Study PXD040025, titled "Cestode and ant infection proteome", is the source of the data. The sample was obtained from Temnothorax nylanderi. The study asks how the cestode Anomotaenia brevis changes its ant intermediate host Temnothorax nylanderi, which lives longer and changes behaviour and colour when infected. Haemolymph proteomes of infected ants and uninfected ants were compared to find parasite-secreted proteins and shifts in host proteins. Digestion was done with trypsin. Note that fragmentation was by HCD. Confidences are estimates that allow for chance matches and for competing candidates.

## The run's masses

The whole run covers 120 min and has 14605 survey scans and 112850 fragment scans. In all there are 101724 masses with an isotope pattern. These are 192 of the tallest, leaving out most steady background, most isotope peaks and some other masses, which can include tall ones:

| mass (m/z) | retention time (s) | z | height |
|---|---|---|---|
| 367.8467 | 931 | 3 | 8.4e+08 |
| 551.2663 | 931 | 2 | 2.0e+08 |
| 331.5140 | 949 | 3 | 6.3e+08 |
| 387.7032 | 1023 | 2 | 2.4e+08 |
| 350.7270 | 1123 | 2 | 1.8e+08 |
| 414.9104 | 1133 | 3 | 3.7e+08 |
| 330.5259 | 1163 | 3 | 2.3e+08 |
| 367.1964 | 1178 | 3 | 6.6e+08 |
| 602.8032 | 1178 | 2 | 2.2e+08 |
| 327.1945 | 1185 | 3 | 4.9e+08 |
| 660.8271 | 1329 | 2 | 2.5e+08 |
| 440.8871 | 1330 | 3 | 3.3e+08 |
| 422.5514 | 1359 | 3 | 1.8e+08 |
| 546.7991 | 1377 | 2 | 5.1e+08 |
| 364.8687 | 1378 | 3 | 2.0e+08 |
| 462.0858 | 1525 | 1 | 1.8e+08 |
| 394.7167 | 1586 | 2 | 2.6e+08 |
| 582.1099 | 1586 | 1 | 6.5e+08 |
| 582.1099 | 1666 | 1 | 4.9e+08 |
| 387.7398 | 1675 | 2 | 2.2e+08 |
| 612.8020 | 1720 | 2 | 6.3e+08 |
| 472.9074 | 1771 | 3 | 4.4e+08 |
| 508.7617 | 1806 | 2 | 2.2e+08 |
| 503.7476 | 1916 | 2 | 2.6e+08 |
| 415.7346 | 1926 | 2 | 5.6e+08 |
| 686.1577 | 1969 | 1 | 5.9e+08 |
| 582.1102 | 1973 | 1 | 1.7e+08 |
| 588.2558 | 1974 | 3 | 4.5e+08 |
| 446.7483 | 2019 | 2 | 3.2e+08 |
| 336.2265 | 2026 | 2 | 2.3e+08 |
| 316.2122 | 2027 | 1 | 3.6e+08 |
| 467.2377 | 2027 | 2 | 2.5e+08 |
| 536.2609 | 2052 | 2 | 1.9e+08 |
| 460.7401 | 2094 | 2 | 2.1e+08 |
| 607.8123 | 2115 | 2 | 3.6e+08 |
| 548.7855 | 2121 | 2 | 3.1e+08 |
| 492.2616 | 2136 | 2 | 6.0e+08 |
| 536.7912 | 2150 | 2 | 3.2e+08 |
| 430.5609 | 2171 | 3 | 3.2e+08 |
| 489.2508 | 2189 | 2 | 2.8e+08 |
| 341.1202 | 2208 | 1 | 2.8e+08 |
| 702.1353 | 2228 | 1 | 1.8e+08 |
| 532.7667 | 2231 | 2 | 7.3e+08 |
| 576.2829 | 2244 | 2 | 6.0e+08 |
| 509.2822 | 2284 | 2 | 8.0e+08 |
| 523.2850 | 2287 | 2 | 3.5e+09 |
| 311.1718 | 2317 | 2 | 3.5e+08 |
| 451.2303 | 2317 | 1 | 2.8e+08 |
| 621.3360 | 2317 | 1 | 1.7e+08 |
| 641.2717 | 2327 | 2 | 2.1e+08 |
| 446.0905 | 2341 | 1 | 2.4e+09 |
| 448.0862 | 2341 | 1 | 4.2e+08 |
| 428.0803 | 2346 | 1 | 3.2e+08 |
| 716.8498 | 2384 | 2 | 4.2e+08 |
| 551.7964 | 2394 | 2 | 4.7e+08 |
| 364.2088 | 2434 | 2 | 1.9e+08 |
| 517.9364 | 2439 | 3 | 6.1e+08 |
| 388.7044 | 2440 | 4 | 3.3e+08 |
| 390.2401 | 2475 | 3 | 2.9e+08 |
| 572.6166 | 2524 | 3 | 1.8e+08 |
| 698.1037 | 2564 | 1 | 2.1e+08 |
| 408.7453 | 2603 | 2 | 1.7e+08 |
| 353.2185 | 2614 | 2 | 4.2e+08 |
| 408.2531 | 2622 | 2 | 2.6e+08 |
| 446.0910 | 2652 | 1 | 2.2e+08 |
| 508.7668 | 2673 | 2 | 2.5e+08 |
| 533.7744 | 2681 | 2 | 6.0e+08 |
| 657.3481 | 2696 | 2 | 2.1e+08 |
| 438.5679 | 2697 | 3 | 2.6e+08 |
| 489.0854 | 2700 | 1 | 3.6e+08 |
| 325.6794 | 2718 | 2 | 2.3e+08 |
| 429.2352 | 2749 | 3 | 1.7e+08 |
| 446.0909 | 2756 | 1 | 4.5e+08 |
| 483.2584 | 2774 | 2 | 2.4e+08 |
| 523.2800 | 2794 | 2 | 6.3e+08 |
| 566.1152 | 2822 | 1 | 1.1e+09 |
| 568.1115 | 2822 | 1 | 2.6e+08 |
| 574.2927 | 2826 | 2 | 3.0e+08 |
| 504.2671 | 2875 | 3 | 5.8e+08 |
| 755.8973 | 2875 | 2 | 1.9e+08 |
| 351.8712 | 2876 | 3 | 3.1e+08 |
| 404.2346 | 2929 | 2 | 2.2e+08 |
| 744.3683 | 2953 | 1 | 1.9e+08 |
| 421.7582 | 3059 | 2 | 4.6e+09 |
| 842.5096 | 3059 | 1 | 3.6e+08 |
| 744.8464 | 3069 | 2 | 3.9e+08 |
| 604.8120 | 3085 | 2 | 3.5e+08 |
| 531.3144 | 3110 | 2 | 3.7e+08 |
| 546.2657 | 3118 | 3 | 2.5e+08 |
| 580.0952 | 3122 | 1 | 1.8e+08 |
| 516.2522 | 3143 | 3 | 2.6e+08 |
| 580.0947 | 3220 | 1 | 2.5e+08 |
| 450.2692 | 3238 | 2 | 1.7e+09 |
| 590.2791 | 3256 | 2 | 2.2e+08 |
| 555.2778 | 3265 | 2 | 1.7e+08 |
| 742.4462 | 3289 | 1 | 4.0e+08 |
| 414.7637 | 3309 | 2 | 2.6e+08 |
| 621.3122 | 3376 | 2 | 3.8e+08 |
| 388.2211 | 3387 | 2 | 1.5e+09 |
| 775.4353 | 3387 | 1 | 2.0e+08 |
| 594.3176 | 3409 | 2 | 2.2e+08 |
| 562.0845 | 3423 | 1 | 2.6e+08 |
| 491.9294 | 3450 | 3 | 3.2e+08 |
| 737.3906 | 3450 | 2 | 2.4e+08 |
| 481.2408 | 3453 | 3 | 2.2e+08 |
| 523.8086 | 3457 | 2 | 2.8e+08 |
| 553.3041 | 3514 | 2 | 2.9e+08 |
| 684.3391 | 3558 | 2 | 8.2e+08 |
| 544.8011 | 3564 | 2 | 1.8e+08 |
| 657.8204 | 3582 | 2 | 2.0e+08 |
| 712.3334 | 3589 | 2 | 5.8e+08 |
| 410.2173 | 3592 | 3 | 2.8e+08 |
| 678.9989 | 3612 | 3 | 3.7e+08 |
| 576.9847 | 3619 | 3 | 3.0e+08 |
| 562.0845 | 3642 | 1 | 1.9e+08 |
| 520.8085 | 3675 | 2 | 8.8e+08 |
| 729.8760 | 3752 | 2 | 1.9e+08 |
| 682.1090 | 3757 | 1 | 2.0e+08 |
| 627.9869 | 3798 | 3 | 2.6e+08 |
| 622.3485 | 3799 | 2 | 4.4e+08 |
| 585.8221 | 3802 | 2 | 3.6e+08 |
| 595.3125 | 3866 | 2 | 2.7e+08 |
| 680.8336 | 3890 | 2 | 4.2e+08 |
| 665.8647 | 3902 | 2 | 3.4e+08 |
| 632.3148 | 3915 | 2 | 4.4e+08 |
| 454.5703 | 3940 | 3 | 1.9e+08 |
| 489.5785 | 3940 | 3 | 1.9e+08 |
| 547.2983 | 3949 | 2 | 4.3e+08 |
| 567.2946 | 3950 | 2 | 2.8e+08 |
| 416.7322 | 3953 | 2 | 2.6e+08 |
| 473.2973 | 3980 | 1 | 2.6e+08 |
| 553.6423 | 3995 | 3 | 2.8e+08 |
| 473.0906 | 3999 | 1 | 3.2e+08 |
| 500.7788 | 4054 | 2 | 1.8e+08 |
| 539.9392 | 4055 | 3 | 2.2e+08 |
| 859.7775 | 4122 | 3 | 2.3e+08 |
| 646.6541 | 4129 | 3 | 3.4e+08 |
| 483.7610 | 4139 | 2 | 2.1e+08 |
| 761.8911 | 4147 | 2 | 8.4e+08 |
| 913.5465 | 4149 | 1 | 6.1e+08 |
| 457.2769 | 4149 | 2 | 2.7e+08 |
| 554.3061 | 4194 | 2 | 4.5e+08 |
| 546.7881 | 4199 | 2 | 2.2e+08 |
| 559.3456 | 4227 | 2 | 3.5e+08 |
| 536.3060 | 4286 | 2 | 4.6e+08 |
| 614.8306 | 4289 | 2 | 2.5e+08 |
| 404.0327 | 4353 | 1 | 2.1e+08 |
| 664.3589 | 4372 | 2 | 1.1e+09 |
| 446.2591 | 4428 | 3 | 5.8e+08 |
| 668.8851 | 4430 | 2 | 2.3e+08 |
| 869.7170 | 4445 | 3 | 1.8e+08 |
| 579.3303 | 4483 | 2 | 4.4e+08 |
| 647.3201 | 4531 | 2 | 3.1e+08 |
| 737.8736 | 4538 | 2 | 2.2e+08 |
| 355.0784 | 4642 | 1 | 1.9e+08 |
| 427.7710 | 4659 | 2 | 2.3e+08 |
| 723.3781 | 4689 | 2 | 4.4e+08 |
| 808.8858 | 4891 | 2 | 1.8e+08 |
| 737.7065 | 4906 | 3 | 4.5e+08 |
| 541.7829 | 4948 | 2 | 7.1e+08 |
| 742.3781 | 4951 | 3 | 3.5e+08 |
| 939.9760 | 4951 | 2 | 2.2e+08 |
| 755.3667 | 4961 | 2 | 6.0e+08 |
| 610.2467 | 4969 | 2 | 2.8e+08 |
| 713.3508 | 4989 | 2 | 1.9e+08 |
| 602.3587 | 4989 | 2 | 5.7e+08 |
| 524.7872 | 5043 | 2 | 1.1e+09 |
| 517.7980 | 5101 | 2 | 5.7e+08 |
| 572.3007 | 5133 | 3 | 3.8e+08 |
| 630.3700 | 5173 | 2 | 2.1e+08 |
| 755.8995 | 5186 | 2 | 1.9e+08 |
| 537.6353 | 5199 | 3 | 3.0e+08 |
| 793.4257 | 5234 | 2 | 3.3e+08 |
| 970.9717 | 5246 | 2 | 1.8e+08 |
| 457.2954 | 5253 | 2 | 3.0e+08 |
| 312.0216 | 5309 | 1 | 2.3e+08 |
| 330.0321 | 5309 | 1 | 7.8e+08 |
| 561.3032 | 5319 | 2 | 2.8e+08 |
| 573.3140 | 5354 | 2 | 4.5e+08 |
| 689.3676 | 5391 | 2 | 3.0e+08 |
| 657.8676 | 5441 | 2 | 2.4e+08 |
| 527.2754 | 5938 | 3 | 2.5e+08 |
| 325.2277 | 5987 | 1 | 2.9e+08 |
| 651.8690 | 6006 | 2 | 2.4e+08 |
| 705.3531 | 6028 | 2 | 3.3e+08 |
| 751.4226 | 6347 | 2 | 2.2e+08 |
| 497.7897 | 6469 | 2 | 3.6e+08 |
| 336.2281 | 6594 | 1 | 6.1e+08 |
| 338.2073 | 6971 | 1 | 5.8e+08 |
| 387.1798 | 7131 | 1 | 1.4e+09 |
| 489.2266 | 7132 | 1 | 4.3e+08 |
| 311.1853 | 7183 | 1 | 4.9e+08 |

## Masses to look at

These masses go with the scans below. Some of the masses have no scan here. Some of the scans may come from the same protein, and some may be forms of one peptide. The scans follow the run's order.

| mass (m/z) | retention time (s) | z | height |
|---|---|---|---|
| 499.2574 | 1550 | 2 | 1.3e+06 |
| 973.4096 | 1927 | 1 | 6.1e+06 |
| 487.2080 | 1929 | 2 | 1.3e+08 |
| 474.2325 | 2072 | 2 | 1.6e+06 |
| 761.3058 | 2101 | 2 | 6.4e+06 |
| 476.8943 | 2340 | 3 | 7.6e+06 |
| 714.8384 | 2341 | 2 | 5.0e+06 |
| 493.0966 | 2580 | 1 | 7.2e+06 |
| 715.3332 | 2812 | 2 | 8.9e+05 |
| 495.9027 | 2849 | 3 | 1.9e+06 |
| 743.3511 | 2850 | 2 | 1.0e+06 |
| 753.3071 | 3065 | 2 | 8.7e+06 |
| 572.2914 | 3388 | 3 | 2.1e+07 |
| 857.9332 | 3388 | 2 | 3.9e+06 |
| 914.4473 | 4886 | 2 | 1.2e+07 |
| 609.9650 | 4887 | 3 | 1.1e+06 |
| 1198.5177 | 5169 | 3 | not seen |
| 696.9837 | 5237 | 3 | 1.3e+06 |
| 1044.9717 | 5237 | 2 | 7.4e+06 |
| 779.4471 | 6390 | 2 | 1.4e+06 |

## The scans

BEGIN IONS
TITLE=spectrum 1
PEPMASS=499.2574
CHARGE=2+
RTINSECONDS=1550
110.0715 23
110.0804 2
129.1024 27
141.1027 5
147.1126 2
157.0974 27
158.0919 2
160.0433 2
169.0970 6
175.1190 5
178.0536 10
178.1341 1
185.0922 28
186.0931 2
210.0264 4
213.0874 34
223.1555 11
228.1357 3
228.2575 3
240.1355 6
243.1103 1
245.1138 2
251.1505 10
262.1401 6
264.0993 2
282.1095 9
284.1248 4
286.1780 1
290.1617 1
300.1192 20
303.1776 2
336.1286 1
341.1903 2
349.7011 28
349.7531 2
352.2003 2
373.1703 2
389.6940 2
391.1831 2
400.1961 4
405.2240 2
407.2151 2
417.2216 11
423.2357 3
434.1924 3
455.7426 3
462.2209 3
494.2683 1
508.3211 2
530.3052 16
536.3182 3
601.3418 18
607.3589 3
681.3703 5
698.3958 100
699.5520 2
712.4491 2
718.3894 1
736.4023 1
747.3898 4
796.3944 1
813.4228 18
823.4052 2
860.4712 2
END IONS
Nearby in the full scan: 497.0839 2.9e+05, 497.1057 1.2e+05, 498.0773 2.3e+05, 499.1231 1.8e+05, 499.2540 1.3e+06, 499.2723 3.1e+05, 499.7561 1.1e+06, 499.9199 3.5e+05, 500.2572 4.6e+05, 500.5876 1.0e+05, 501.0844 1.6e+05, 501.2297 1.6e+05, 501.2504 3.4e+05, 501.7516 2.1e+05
Peptide matches: {"SPDPAINQR": 0.99}
Annotation: 175.12: y1; 303.18: y2; 417.22: y3; 530.31: y4; 601.34: y5; 698.40: y6; 349.70: y6(2+); 813.42: y7; 407.22: y7(2+); 455.74: y8(2+); 185.09: b2; 300.12: b3; 158.09: y1-NH3; 400.20: y3-NH3; 681.37: y6-NH3; 341.19: y6-NH3(2+); 796.39: y7-NH3; 282.11: b3-H2O; 157.10: a2; 141.10: internal PA-CO; 169.10: internal PA; 213.09: internal PD; 228.14: internal IN; 243.11: internal NQ; 284.12: internal DPA; 186.09: b2 13C

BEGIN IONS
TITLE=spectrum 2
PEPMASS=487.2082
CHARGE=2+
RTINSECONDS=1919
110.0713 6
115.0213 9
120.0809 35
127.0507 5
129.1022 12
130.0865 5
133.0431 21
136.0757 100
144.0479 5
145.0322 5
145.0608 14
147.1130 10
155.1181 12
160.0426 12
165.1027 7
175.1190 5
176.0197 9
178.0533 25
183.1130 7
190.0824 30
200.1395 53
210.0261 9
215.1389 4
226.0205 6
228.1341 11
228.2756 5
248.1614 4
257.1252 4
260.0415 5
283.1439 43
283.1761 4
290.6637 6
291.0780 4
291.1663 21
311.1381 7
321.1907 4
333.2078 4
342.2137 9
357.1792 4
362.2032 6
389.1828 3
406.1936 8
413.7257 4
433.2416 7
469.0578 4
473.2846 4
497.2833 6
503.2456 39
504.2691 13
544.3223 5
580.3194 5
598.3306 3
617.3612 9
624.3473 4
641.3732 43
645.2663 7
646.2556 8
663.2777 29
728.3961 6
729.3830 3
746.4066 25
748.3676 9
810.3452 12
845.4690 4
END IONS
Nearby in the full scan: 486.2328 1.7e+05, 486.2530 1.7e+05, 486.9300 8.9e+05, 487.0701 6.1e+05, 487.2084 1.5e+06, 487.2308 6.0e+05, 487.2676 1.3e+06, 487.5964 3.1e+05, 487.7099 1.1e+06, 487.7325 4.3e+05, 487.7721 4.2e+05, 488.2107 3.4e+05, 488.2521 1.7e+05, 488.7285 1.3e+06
Peptide matches: {"YFC(cam)PDGSK": 0.99}
Annotation: 147.11: y1; 291.17: y3; 406.19: y4; 503.25: y5; 663.28: y6; 810.35: y7; 311.14: b2; 129.10: y1-H2O; 130.09: y1-NH3; 645.27: y6-H2O; 646.26: y6-NH3; 283.14: a2; 127.05: internal GS-H2O; 145.06: internal GS; 120.08: Imm-F; 133.04: Imm-C(cam); 136.08: Imm-Y

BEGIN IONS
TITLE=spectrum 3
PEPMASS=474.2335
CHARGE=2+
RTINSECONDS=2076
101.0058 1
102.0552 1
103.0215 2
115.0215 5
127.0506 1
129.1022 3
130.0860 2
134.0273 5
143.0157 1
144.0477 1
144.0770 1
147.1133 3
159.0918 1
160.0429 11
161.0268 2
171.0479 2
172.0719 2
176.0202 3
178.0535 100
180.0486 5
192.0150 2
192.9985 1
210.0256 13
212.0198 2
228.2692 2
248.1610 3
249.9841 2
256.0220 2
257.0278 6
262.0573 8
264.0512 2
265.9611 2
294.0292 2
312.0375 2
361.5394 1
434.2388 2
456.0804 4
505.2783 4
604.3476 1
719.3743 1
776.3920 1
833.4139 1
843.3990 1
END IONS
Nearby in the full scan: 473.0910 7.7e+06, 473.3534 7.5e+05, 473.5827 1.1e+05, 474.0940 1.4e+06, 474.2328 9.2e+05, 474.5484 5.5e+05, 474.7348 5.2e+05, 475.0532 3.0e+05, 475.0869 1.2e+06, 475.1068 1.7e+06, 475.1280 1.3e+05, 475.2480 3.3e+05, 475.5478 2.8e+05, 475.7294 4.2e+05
Peptide matches: {"NGGDVAWTK": 0.90}
Annotation: 147.11: y1; 248.16: y2; 434.24: y3; 505.28: y4; 604.35: y5; 719.37: y6; 776.39: y7; 833.41: y8; 172.07: b2; 129.10: y1-H2O; 130.09: y1-NH3; 144.08: a2; 159.09: Imm-W

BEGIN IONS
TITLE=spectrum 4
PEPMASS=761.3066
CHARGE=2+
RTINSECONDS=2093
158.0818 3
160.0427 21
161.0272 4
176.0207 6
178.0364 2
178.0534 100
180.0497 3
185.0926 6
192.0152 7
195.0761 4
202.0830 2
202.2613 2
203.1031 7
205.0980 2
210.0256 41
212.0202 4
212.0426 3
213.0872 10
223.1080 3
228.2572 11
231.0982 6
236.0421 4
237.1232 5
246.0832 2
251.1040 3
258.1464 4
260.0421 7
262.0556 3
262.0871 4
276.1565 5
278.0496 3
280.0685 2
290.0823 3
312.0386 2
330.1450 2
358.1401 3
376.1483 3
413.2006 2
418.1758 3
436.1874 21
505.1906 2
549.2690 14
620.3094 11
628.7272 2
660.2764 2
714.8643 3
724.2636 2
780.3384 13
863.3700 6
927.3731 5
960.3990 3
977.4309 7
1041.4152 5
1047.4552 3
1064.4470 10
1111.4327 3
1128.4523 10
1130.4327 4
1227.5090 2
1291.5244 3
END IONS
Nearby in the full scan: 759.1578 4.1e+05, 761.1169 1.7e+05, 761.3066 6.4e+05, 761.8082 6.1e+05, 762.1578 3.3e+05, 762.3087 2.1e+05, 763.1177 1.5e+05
Peptide matches: {"ETYSNM(ox)C(cam)ALC(cam)EK": 0.99}
Annotation: 276.16: y2; 436.19: y3; 549.27: y4; 620.31: y5; 780.34: y6; 927.37: y7; 1041.42: y8; 1128.45: y9; 1291.52: y10; 231.10: b2; 258.15: y2-H2O; 418.18: y3-H2O; 1064.45: y9-CH4SO; 1111.43: y9-NH3; 1227.51: y10-CH4SO; 213.09: b2-H2O; 376.15: b3-H2O; 724.26: b6-H2O; 203.10: a2; 505.19: internal C(cam)ALC(cam)

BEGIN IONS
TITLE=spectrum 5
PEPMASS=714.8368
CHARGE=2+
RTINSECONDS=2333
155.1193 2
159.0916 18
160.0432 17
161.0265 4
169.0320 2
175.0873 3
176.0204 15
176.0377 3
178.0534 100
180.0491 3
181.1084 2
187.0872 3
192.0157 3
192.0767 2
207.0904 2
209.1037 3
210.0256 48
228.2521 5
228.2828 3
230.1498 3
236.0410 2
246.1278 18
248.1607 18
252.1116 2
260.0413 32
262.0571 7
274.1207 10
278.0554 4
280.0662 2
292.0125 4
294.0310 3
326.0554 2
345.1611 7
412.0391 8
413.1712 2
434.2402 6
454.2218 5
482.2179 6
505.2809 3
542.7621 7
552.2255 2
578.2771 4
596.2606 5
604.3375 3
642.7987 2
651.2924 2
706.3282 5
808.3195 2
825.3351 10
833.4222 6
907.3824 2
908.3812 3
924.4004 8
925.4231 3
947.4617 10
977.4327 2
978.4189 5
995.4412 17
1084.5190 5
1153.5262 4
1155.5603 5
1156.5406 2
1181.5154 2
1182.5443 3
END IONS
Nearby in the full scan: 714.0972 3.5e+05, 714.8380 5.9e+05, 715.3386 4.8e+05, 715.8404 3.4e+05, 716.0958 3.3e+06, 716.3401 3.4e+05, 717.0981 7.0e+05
Against scan 3, this peptide measures about 481.21 Da heavier. Shared peaks include that scan's y2, y3, y4, y5 and y8.
Peptide matches: {"C(cam)LAHNGGDVAWTK": 0.99}
Annotation: 248.16: y2; 434.24: y3; 505.28: y4; 604.34: y5; 833.42: y8; 947.46: y9; 1084.52: y10; 542.76: y10(2+); 1155.56: y11; 578.28: y11(2+); 274.12: b2; 345.16: b3; 482.22: b4; 596.26: b5; 825.34: b8; 413.17: b8(2+); 924.40: b9; 995.44: b10; 1181.52: b11; 230.15: y2-H2O; 808.32: b8-NH3; 907.38: b9-NH3; 977.43: b10-H2O; 978.42: b10-NH3; 246.13: a2; 454.22: a4; 1153.53: a11; 706.33: precursor-NH3(2+); 159.09: Imm-W

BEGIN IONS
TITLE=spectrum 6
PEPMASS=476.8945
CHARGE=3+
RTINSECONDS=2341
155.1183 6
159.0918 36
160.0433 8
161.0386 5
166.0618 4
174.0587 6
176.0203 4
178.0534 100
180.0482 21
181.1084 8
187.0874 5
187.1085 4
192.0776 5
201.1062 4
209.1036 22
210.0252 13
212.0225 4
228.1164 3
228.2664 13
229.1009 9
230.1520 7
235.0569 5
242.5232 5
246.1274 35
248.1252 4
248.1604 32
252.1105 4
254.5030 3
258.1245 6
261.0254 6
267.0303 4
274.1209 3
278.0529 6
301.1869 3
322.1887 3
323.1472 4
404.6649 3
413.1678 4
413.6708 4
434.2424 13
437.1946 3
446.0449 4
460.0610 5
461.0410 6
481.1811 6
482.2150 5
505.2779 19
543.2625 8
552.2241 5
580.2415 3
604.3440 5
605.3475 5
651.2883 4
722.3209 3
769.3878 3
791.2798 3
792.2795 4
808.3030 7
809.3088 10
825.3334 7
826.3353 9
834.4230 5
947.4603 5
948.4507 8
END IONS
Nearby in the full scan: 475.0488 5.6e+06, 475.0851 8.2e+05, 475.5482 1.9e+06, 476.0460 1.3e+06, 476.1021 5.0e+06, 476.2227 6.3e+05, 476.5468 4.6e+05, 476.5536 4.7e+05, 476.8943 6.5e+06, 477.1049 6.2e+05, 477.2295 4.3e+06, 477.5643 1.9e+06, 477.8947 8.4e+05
The same neutral mass as scan 5, in a different charge state and at about the same time. The peaks in common include scan 5's b4, b8, b8(2+), y2, y3, y4, y5 and y9.
Peptide matches: {"C(cam)LAHNGGDVAWTK": 0.99}
Annotation: 248.16: y2; 434.24: y3; 505.28: y4; 604.34: y5; 947.46: y9; 274.12: b2; 482.22: b4; 825.33: b8; 413.17: b8(2+); 230.15: y2-H2O; 808.30: b8-NH3; 246.13: a2; 322.19: internal LAH; 323.15: internal AHN; 159.09: Imm-W

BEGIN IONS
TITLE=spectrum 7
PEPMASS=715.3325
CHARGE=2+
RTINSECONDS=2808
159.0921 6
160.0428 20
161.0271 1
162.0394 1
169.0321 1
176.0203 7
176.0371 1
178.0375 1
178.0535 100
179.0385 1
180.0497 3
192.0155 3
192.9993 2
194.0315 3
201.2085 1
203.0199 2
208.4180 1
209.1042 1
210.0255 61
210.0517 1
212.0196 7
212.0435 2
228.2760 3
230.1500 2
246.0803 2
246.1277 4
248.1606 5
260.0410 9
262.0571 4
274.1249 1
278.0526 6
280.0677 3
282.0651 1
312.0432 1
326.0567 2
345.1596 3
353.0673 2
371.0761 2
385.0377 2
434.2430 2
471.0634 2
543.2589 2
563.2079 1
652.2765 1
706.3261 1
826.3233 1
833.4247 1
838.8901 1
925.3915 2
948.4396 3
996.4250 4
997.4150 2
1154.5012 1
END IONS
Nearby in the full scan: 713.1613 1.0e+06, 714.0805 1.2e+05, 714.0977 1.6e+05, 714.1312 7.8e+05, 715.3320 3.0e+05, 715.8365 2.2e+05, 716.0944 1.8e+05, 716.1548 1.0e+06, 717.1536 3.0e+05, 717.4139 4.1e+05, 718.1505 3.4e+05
Against scan 6, this peptide measures about 0.99 Da heavier. Recurring here: that scan's b2, y2 and y3. Shifted by that mass: that scan's b8 to 826.32, y9 to 948.44.
Peptide matches: {"C(cam)LAHN(deam)GGDVAWTK": 0.90}
Annotation: 248.16: y2; 434.24: y3; 833.42: y8; 948.44: y9; 543.26: y10(2+); 274.12: b2; 345.16: b3; 826.32: b8; 925.39: b9; 996.43: b10; 230.15: y2-H2O; 246.13: a2; 706.33: precursor-H2O(2+); 159.09: Imm-W

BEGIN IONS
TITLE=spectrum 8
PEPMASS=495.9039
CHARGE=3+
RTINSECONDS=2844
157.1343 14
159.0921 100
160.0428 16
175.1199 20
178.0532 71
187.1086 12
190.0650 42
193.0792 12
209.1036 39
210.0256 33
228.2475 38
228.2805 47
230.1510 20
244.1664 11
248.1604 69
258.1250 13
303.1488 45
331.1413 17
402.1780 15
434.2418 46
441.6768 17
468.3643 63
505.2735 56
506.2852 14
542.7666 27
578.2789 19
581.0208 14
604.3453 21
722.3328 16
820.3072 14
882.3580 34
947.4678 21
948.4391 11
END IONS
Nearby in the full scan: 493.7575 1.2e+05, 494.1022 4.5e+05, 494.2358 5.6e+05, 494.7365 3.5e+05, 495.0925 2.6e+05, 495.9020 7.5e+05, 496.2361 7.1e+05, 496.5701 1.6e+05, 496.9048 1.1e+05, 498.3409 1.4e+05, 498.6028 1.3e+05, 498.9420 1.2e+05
Compared with scan 6, this peptide measures about 57.03 Da heavier. The peaks in common include that scan's y2, y3, y4, y5 and y9. Moved by the same mass, divided by the ion's charge: that scan's b2 to 331.14, b8 to 882.36, b8(2+) to 441.68.
Peptide matches: {"(cam)-C(cam)LAHNGGDVAWTK": 0.75, "something unlisted": 0.25}
Annotation: 248.16: y2; 434.24: y3; 505.27: y4; 604.35: y5; 947.47: y9; 542.77: y10(2+); 578.28: y11(2+); 331.14: b2; 402.18: b3; 882.36: b8; 441.68: b8(2+); 230.15: y2-H2O; 190.07: a1; 303.15: a2; 209.10: internal AH; 258.13: internal AW; 159.09: Imm-W

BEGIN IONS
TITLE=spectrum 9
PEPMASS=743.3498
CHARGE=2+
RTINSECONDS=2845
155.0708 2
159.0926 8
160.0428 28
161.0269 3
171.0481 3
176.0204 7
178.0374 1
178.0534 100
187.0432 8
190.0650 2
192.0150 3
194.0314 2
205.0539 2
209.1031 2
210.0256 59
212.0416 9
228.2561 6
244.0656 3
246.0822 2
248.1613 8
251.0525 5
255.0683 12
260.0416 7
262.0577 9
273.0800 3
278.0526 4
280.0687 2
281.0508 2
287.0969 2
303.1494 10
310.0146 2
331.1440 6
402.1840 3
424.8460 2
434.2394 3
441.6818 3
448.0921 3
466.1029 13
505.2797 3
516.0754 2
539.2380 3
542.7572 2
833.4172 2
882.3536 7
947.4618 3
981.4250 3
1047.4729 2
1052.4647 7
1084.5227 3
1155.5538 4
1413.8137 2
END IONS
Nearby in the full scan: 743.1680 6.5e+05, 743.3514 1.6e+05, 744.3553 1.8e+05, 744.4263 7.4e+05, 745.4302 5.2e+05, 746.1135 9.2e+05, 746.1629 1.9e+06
Compared with scan 6, the neutral mass is about 57.02 Da heavier. Recurring here: scan 6's y2, y3, y4 and y9. Moved by the same mass, divided by the ion's charge: that scan's b2 to 331.14, b4 to 539.24, b8 to 882.35, b8(2+) to 441.68.
Peptide matches: {"(cam)-C(cam)LAHNGGDVAWTK": 0.70, "something unlisted": 0.30}
Annotation: 248.16: y2; 434.24: y3; 505.28: y4; 833.42: y8; 947.46: y9; 1084.52: y10; 542.76: y10(2+); 1155.55: y11; 331.14: b2; 402.18: b3; 539.24: b4; 882.35: b8; 441.68: b8(2+); 981.43: b9; 1052.46: b10; 190.07: a1; 303.15: a2; 159.09: Imm-W

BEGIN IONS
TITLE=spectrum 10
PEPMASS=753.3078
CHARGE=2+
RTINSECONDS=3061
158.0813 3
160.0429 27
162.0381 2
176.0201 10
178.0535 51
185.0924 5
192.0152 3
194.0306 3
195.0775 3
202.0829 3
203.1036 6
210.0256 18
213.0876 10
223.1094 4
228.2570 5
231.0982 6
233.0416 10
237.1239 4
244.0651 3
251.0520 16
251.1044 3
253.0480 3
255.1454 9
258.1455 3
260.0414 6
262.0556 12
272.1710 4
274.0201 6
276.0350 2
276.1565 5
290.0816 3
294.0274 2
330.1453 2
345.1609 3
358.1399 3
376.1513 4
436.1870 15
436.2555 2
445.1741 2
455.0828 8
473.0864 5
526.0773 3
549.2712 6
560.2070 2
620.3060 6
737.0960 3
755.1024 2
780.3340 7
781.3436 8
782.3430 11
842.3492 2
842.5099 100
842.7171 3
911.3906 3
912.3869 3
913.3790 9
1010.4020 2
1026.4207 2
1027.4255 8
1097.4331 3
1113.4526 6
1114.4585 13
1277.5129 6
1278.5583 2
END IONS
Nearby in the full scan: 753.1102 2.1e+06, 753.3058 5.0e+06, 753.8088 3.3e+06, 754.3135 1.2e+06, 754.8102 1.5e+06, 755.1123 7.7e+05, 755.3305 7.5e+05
Against scan 4, the neutral mass is about 16.00 Da lighter. Shared peaks include scan 4's b2, y2, y3, y4, y5 and y6. Shifted by that mass: scan 4's y7 to 911.39.
Peptide matches: {"ETYSNMC(cam)ALC(cam)EK": 0.90}
Annotation: 276.16: y2; 436.19: y3; 549.27: y4; 620.31: y5; 780.33: y6; 911.39: y7; 231.10: b2; 258.15: y2-H2O; 213.09: b2-H2O; 376.15: b3-H2O; 203.10: a2; 912.39: y7 13C

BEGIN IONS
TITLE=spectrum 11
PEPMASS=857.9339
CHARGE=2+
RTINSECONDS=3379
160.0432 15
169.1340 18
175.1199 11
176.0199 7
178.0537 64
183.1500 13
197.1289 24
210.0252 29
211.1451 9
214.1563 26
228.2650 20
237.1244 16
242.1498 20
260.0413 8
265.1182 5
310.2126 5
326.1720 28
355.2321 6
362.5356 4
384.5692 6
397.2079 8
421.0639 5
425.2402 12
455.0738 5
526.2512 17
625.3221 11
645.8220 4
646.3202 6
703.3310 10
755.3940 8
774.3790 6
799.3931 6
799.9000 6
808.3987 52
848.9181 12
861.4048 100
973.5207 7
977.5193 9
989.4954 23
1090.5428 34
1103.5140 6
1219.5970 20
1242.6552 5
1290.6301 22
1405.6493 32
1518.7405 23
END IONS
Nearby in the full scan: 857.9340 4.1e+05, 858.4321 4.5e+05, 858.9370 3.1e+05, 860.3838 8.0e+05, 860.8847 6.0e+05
Peptide matches: {"VPIDAETKPC(cam)TWAAR": 0.99}
Annotation: 175.12: y1; 861.40: y7; 989.50: y8; 1090.54: y9; 1219.60: y10; 1290.63: y11; 645.82: y11(2+); 1405.65: y12; 703.33: y12(2+); 1518.74: y13; 808.40: y14(2+); 197.13: b2; 310.21: b3; 425.24: b4; 625.32: b6; 799.39: y14-H2O(2+); 169.13: a2; 183.15: internal PI-CO; 211.15: internal PI; 326.17: internal PID; 397.21: internal PIDA; 526.25: internal PIDAE; 646.32: y11(2+) 13C; 799.90: y14-H2O(2+) 13C

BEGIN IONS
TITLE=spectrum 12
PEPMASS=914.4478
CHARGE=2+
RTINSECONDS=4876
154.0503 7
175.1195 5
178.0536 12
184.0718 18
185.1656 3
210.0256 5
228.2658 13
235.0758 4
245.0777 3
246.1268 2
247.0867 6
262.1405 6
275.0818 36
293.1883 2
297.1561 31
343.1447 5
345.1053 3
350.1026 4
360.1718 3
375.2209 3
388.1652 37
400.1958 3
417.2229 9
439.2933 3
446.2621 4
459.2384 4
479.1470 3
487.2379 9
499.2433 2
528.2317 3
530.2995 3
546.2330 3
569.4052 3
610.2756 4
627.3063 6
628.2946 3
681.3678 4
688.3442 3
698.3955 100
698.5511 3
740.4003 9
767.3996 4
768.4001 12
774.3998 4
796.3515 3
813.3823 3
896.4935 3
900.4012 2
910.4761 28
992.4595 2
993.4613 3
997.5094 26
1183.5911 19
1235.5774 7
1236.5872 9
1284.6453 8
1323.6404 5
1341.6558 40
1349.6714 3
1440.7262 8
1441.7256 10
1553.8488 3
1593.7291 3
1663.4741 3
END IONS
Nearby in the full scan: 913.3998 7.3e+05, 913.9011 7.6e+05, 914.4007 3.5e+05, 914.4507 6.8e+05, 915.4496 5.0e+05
Against scan 1, the neutral mass is about 830.38 Da heavier. The peaks in common include scan 1's y1, y3, y4 and y6.
Peptide matches: {"(cam)-GC(cam)LVGTWSPDPAINQR": 0.90}
Annotation: 175.12: y1; 417.22: y3; 530.30: y4; 698.40: y6; 910.48: y8; 997.51: y9; 1183.59: y10; 1284.65: y11; 1341.66: y12; 1440.73: y13; 275.08: b2; 388.17: b3; 487.24: b4; 400.20: y3-NH3; 681.37: y6-NH3; 1323.64: y12-H2O; 768.40: y14-H2O(2+); 813.38: b7-H2O; 900.40: b8-H2O; 247.09: a2; 360.17: a3; 459.24: a4; 1441.73: y13 13C

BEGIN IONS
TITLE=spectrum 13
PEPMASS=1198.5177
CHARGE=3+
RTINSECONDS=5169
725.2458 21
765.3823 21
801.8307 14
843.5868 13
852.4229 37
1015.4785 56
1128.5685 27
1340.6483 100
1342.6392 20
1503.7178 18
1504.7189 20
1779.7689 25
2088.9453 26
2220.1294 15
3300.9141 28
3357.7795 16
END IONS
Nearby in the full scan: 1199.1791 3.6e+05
Peptide matches: {"ETYSNM(ox)C(cam)ALC(cam)EKPNVC(cam)DYPDIYSGYEGALR via the M+2 peak": 0.55, "something unlisted": 0.45}
Annotation: 765.38: y7; 852.42: y8; 1015.48: y9; 1128.57: y10; 1340.65: y12; 1503.72: y13; 2088.95: y18; 725.25: b6-NH3; 1504.72: y13 13C

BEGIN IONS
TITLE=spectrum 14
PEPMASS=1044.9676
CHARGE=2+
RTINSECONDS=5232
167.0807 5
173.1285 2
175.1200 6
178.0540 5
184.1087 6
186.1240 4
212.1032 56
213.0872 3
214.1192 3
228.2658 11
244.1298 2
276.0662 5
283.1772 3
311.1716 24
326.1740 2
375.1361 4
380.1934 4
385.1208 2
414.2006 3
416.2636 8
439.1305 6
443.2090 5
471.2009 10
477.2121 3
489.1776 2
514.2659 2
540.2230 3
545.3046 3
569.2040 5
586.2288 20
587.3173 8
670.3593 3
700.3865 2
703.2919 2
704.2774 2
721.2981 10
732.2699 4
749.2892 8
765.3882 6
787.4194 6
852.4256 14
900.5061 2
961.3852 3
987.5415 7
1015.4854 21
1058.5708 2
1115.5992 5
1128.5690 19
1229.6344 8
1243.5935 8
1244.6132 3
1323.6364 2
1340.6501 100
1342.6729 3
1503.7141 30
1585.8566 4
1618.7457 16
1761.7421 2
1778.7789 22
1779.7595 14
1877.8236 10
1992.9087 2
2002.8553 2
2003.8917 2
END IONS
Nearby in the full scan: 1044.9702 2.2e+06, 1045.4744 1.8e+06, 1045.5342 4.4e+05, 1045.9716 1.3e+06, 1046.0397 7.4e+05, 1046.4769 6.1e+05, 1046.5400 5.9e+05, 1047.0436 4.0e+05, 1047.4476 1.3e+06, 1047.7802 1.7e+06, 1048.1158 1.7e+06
Peptide matches: {"PNVC(cam)DYPDIYSGYEGALR": 0.99}
Annotation: 175.12: y1; 416.26: y4; 545.30: y5; 765.39: y7; 852.43: y8; 1015.49: y9; 1128.57: y10; 1243.59: y11; 1340.65: y12; 1503.71: y13; 1618.75: y14; 1778.78: y15; 1877.82: y16; 212.10: b2; 311.17: b3; 471.20: b4; 586.23: b5; 749.29: b6; 961.39: b8; 1323.64: y12-NH3; 1761.74: y15-NH3; 569.20: b5-NH3; 732.27: b6-NH3; 184.11: a2; 283.18: a3; 443.21: a4; 721.30: a6; 186.12: internal NV-CO; 213.09: internal PD; 214.12: internal NV; 276.07: internal C(cam)D; 326.17: internal PDI; 375.14: internal VC(cam)D; 439.13: internal C(cam)DY; 489.18: internal NVC(cam)D

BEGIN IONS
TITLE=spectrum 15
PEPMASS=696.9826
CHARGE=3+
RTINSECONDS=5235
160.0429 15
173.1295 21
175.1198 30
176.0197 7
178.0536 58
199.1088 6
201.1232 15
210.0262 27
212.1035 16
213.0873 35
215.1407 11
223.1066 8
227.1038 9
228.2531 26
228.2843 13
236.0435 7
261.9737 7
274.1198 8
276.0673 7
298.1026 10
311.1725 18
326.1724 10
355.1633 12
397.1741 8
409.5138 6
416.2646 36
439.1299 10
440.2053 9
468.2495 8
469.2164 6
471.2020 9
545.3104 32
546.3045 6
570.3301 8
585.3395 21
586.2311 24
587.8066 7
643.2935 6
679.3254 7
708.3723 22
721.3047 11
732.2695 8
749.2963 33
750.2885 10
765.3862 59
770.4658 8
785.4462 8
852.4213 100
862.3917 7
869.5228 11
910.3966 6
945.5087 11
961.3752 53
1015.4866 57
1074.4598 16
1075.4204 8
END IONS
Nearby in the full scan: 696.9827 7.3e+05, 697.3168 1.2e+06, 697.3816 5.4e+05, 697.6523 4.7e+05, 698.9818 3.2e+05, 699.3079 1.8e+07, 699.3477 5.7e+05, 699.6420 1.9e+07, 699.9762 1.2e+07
The same neutral mass as scan 14, in a different charge state and at about the same time. Shared peaks include scan 14's b6, b8, y1, y4, y5, y7, y8 and y9.
Peptide matches: {"PNVC(cam)DYPDIYSGYEGALR": 0.99}
Annotation: 175.12: y1; 416.26: y4; 545.31: y5; 708.37: y6; 765.39: y7; 852.42: y8; 1015.49: y9; 212.10: b2; 311.17: b3; 471.20: b4; 586.23: b5; 749.30: b6; 961.38: b8; 1074.46: b9; 732.27: b6-NH3; 721.30: a6; 213.09: internal PD; 276.07: internal C(cam)D; 326.17: internal PDI; 439.13: internal C(cam)DY

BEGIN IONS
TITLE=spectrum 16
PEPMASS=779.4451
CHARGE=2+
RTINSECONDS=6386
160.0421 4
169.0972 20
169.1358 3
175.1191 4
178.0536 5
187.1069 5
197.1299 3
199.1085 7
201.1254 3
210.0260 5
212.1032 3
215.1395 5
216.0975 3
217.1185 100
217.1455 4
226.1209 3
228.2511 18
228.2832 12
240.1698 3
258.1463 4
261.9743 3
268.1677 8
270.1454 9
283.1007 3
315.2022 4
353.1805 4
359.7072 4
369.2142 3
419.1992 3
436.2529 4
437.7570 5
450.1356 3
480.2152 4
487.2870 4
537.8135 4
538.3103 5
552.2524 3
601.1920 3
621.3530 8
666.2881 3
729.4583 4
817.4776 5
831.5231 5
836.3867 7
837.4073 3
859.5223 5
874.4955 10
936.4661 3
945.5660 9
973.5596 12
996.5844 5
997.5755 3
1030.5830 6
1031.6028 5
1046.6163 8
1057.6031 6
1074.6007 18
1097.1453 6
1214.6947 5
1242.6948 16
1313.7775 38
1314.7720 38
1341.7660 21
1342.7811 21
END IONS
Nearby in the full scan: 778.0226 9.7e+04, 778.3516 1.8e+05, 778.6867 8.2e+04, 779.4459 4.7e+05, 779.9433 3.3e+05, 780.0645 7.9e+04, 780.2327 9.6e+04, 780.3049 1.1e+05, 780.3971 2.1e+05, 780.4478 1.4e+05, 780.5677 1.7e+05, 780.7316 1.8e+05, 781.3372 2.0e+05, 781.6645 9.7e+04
Peptide matches: {"RFFGLPVGVTPAVPT": 0.99}
Annotation: 217.12: y2; 621.35: b5; 817.48: b7; 874.50: b8; 437.76: b8(2+); 973.56: b9; 487.29: b9(2+); 1074.60: b10; 537.81: b10(2+); 1242.69: b12; 1341.77: b13; 199.11: y2-H2O; 369.21: y4-H2O; 1057.60: b10-NH3; 945.57: a9; 1046.62: a10; 1313.78: a13; 258.15: internal GVT; 268.17: internal GLP; 270.15: internal TPA; 538.31: b10(2+) 13C; 1314.77: a13 13C

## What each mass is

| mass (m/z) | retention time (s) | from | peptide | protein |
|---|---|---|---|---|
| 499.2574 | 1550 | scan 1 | SPDPAINQR | Transferrin (A0A4S2KKH7) |
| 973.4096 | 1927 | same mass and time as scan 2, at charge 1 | YFC(cam)PDGSK | Transferrin (A0A4S2KKH7) |
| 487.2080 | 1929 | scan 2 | YFC(cam)PDGSK | Transferrin (A0A4S2KKH7) |
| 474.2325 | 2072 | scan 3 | NGGDVAWTK | Transferrin (A0A4S2KKH7) |
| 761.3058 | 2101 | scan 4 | ETYSNM(ox)C(cam)ALC(cam)EK | Transferrin (A0A4S2KKH7) |
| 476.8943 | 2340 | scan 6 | C(cam)LAHNGGDVAWTK | Transferrin (A0A4S2KKH7) |
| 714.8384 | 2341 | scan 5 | C(cam)LAHNGGDVAWTK | Transferrin (A0A4S2KKH7) |
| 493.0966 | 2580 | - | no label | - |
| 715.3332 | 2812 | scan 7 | C(cam)LAHN(deam)GGDVAWTK | Transferrin (A0A4S2KKH7) |
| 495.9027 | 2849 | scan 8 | (cam)-C(cam)LAHNGGDVAWTK (uncertain) | Transferrin (A0A4S2KKH7), if the peptide is right |
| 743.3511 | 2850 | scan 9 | (cam)-C(cam)LAHNGGDVAWTK (uncertain) | Transferrin (A0A4S2KKH7), if the peptide is right |
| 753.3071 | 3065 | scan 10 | ETYSNMC(cam)ALC(cam)EK | Transferrin (A0A4S2KKH7) |
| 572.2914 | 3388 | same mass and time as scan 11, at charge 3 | VPIDAETKPC(cam)TWAAR | Transferrin (A0A4S2KKH7) |
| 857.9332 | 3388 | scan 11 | VPIDAETKPC(cam)TWAAR | Transferrin (A0A4S2KKH7) |
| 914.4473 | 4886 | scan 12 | (cam)-GC(cam)LVGTWSPDPAINQR | Transferrin (A0A4S2KKH7) |
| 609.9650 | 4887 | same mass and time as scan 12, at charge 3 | (cam)-GC(cam)LVGTWSPDPAINQR | Transferrin (A0A4S2KKH7) |
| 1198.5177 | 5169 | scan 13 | ETYSNM(ox)C(cam)ALC(cam)EKPNVC(cam)DYPDIYSGYEGALR via the M+2 peak (uncertain) | Transferrin (A0A4S2KKH7), if the peptide is right |
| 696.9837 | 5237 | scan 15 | PNVC(cam)DYPDIYSGYEGALR | Transferrin (A0A4S2KKH7) |
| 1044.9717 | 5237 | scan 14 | PNVC(cam)DYPDIYSGYEGALR | Transferrin (A0A4S2KKH7) |
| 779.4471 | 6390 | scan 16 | RFFGLPVGVTPAVPT | Transferrin (A0A4S2KKH7) |

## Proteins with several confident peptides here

- Scans 1, 2, 3, 4, 5, 6, 7, 10, 11, 12, 14, 15 and 16: 9 peptides of Transferrin (DBV15_00836, A0A4S2KKH7, Temnothorax longispinosus). These scans cover residues 185-200, 203-245, 251-265 and 274-296 of its 711 residues. Scans 8, 9 and 13 may belong here too.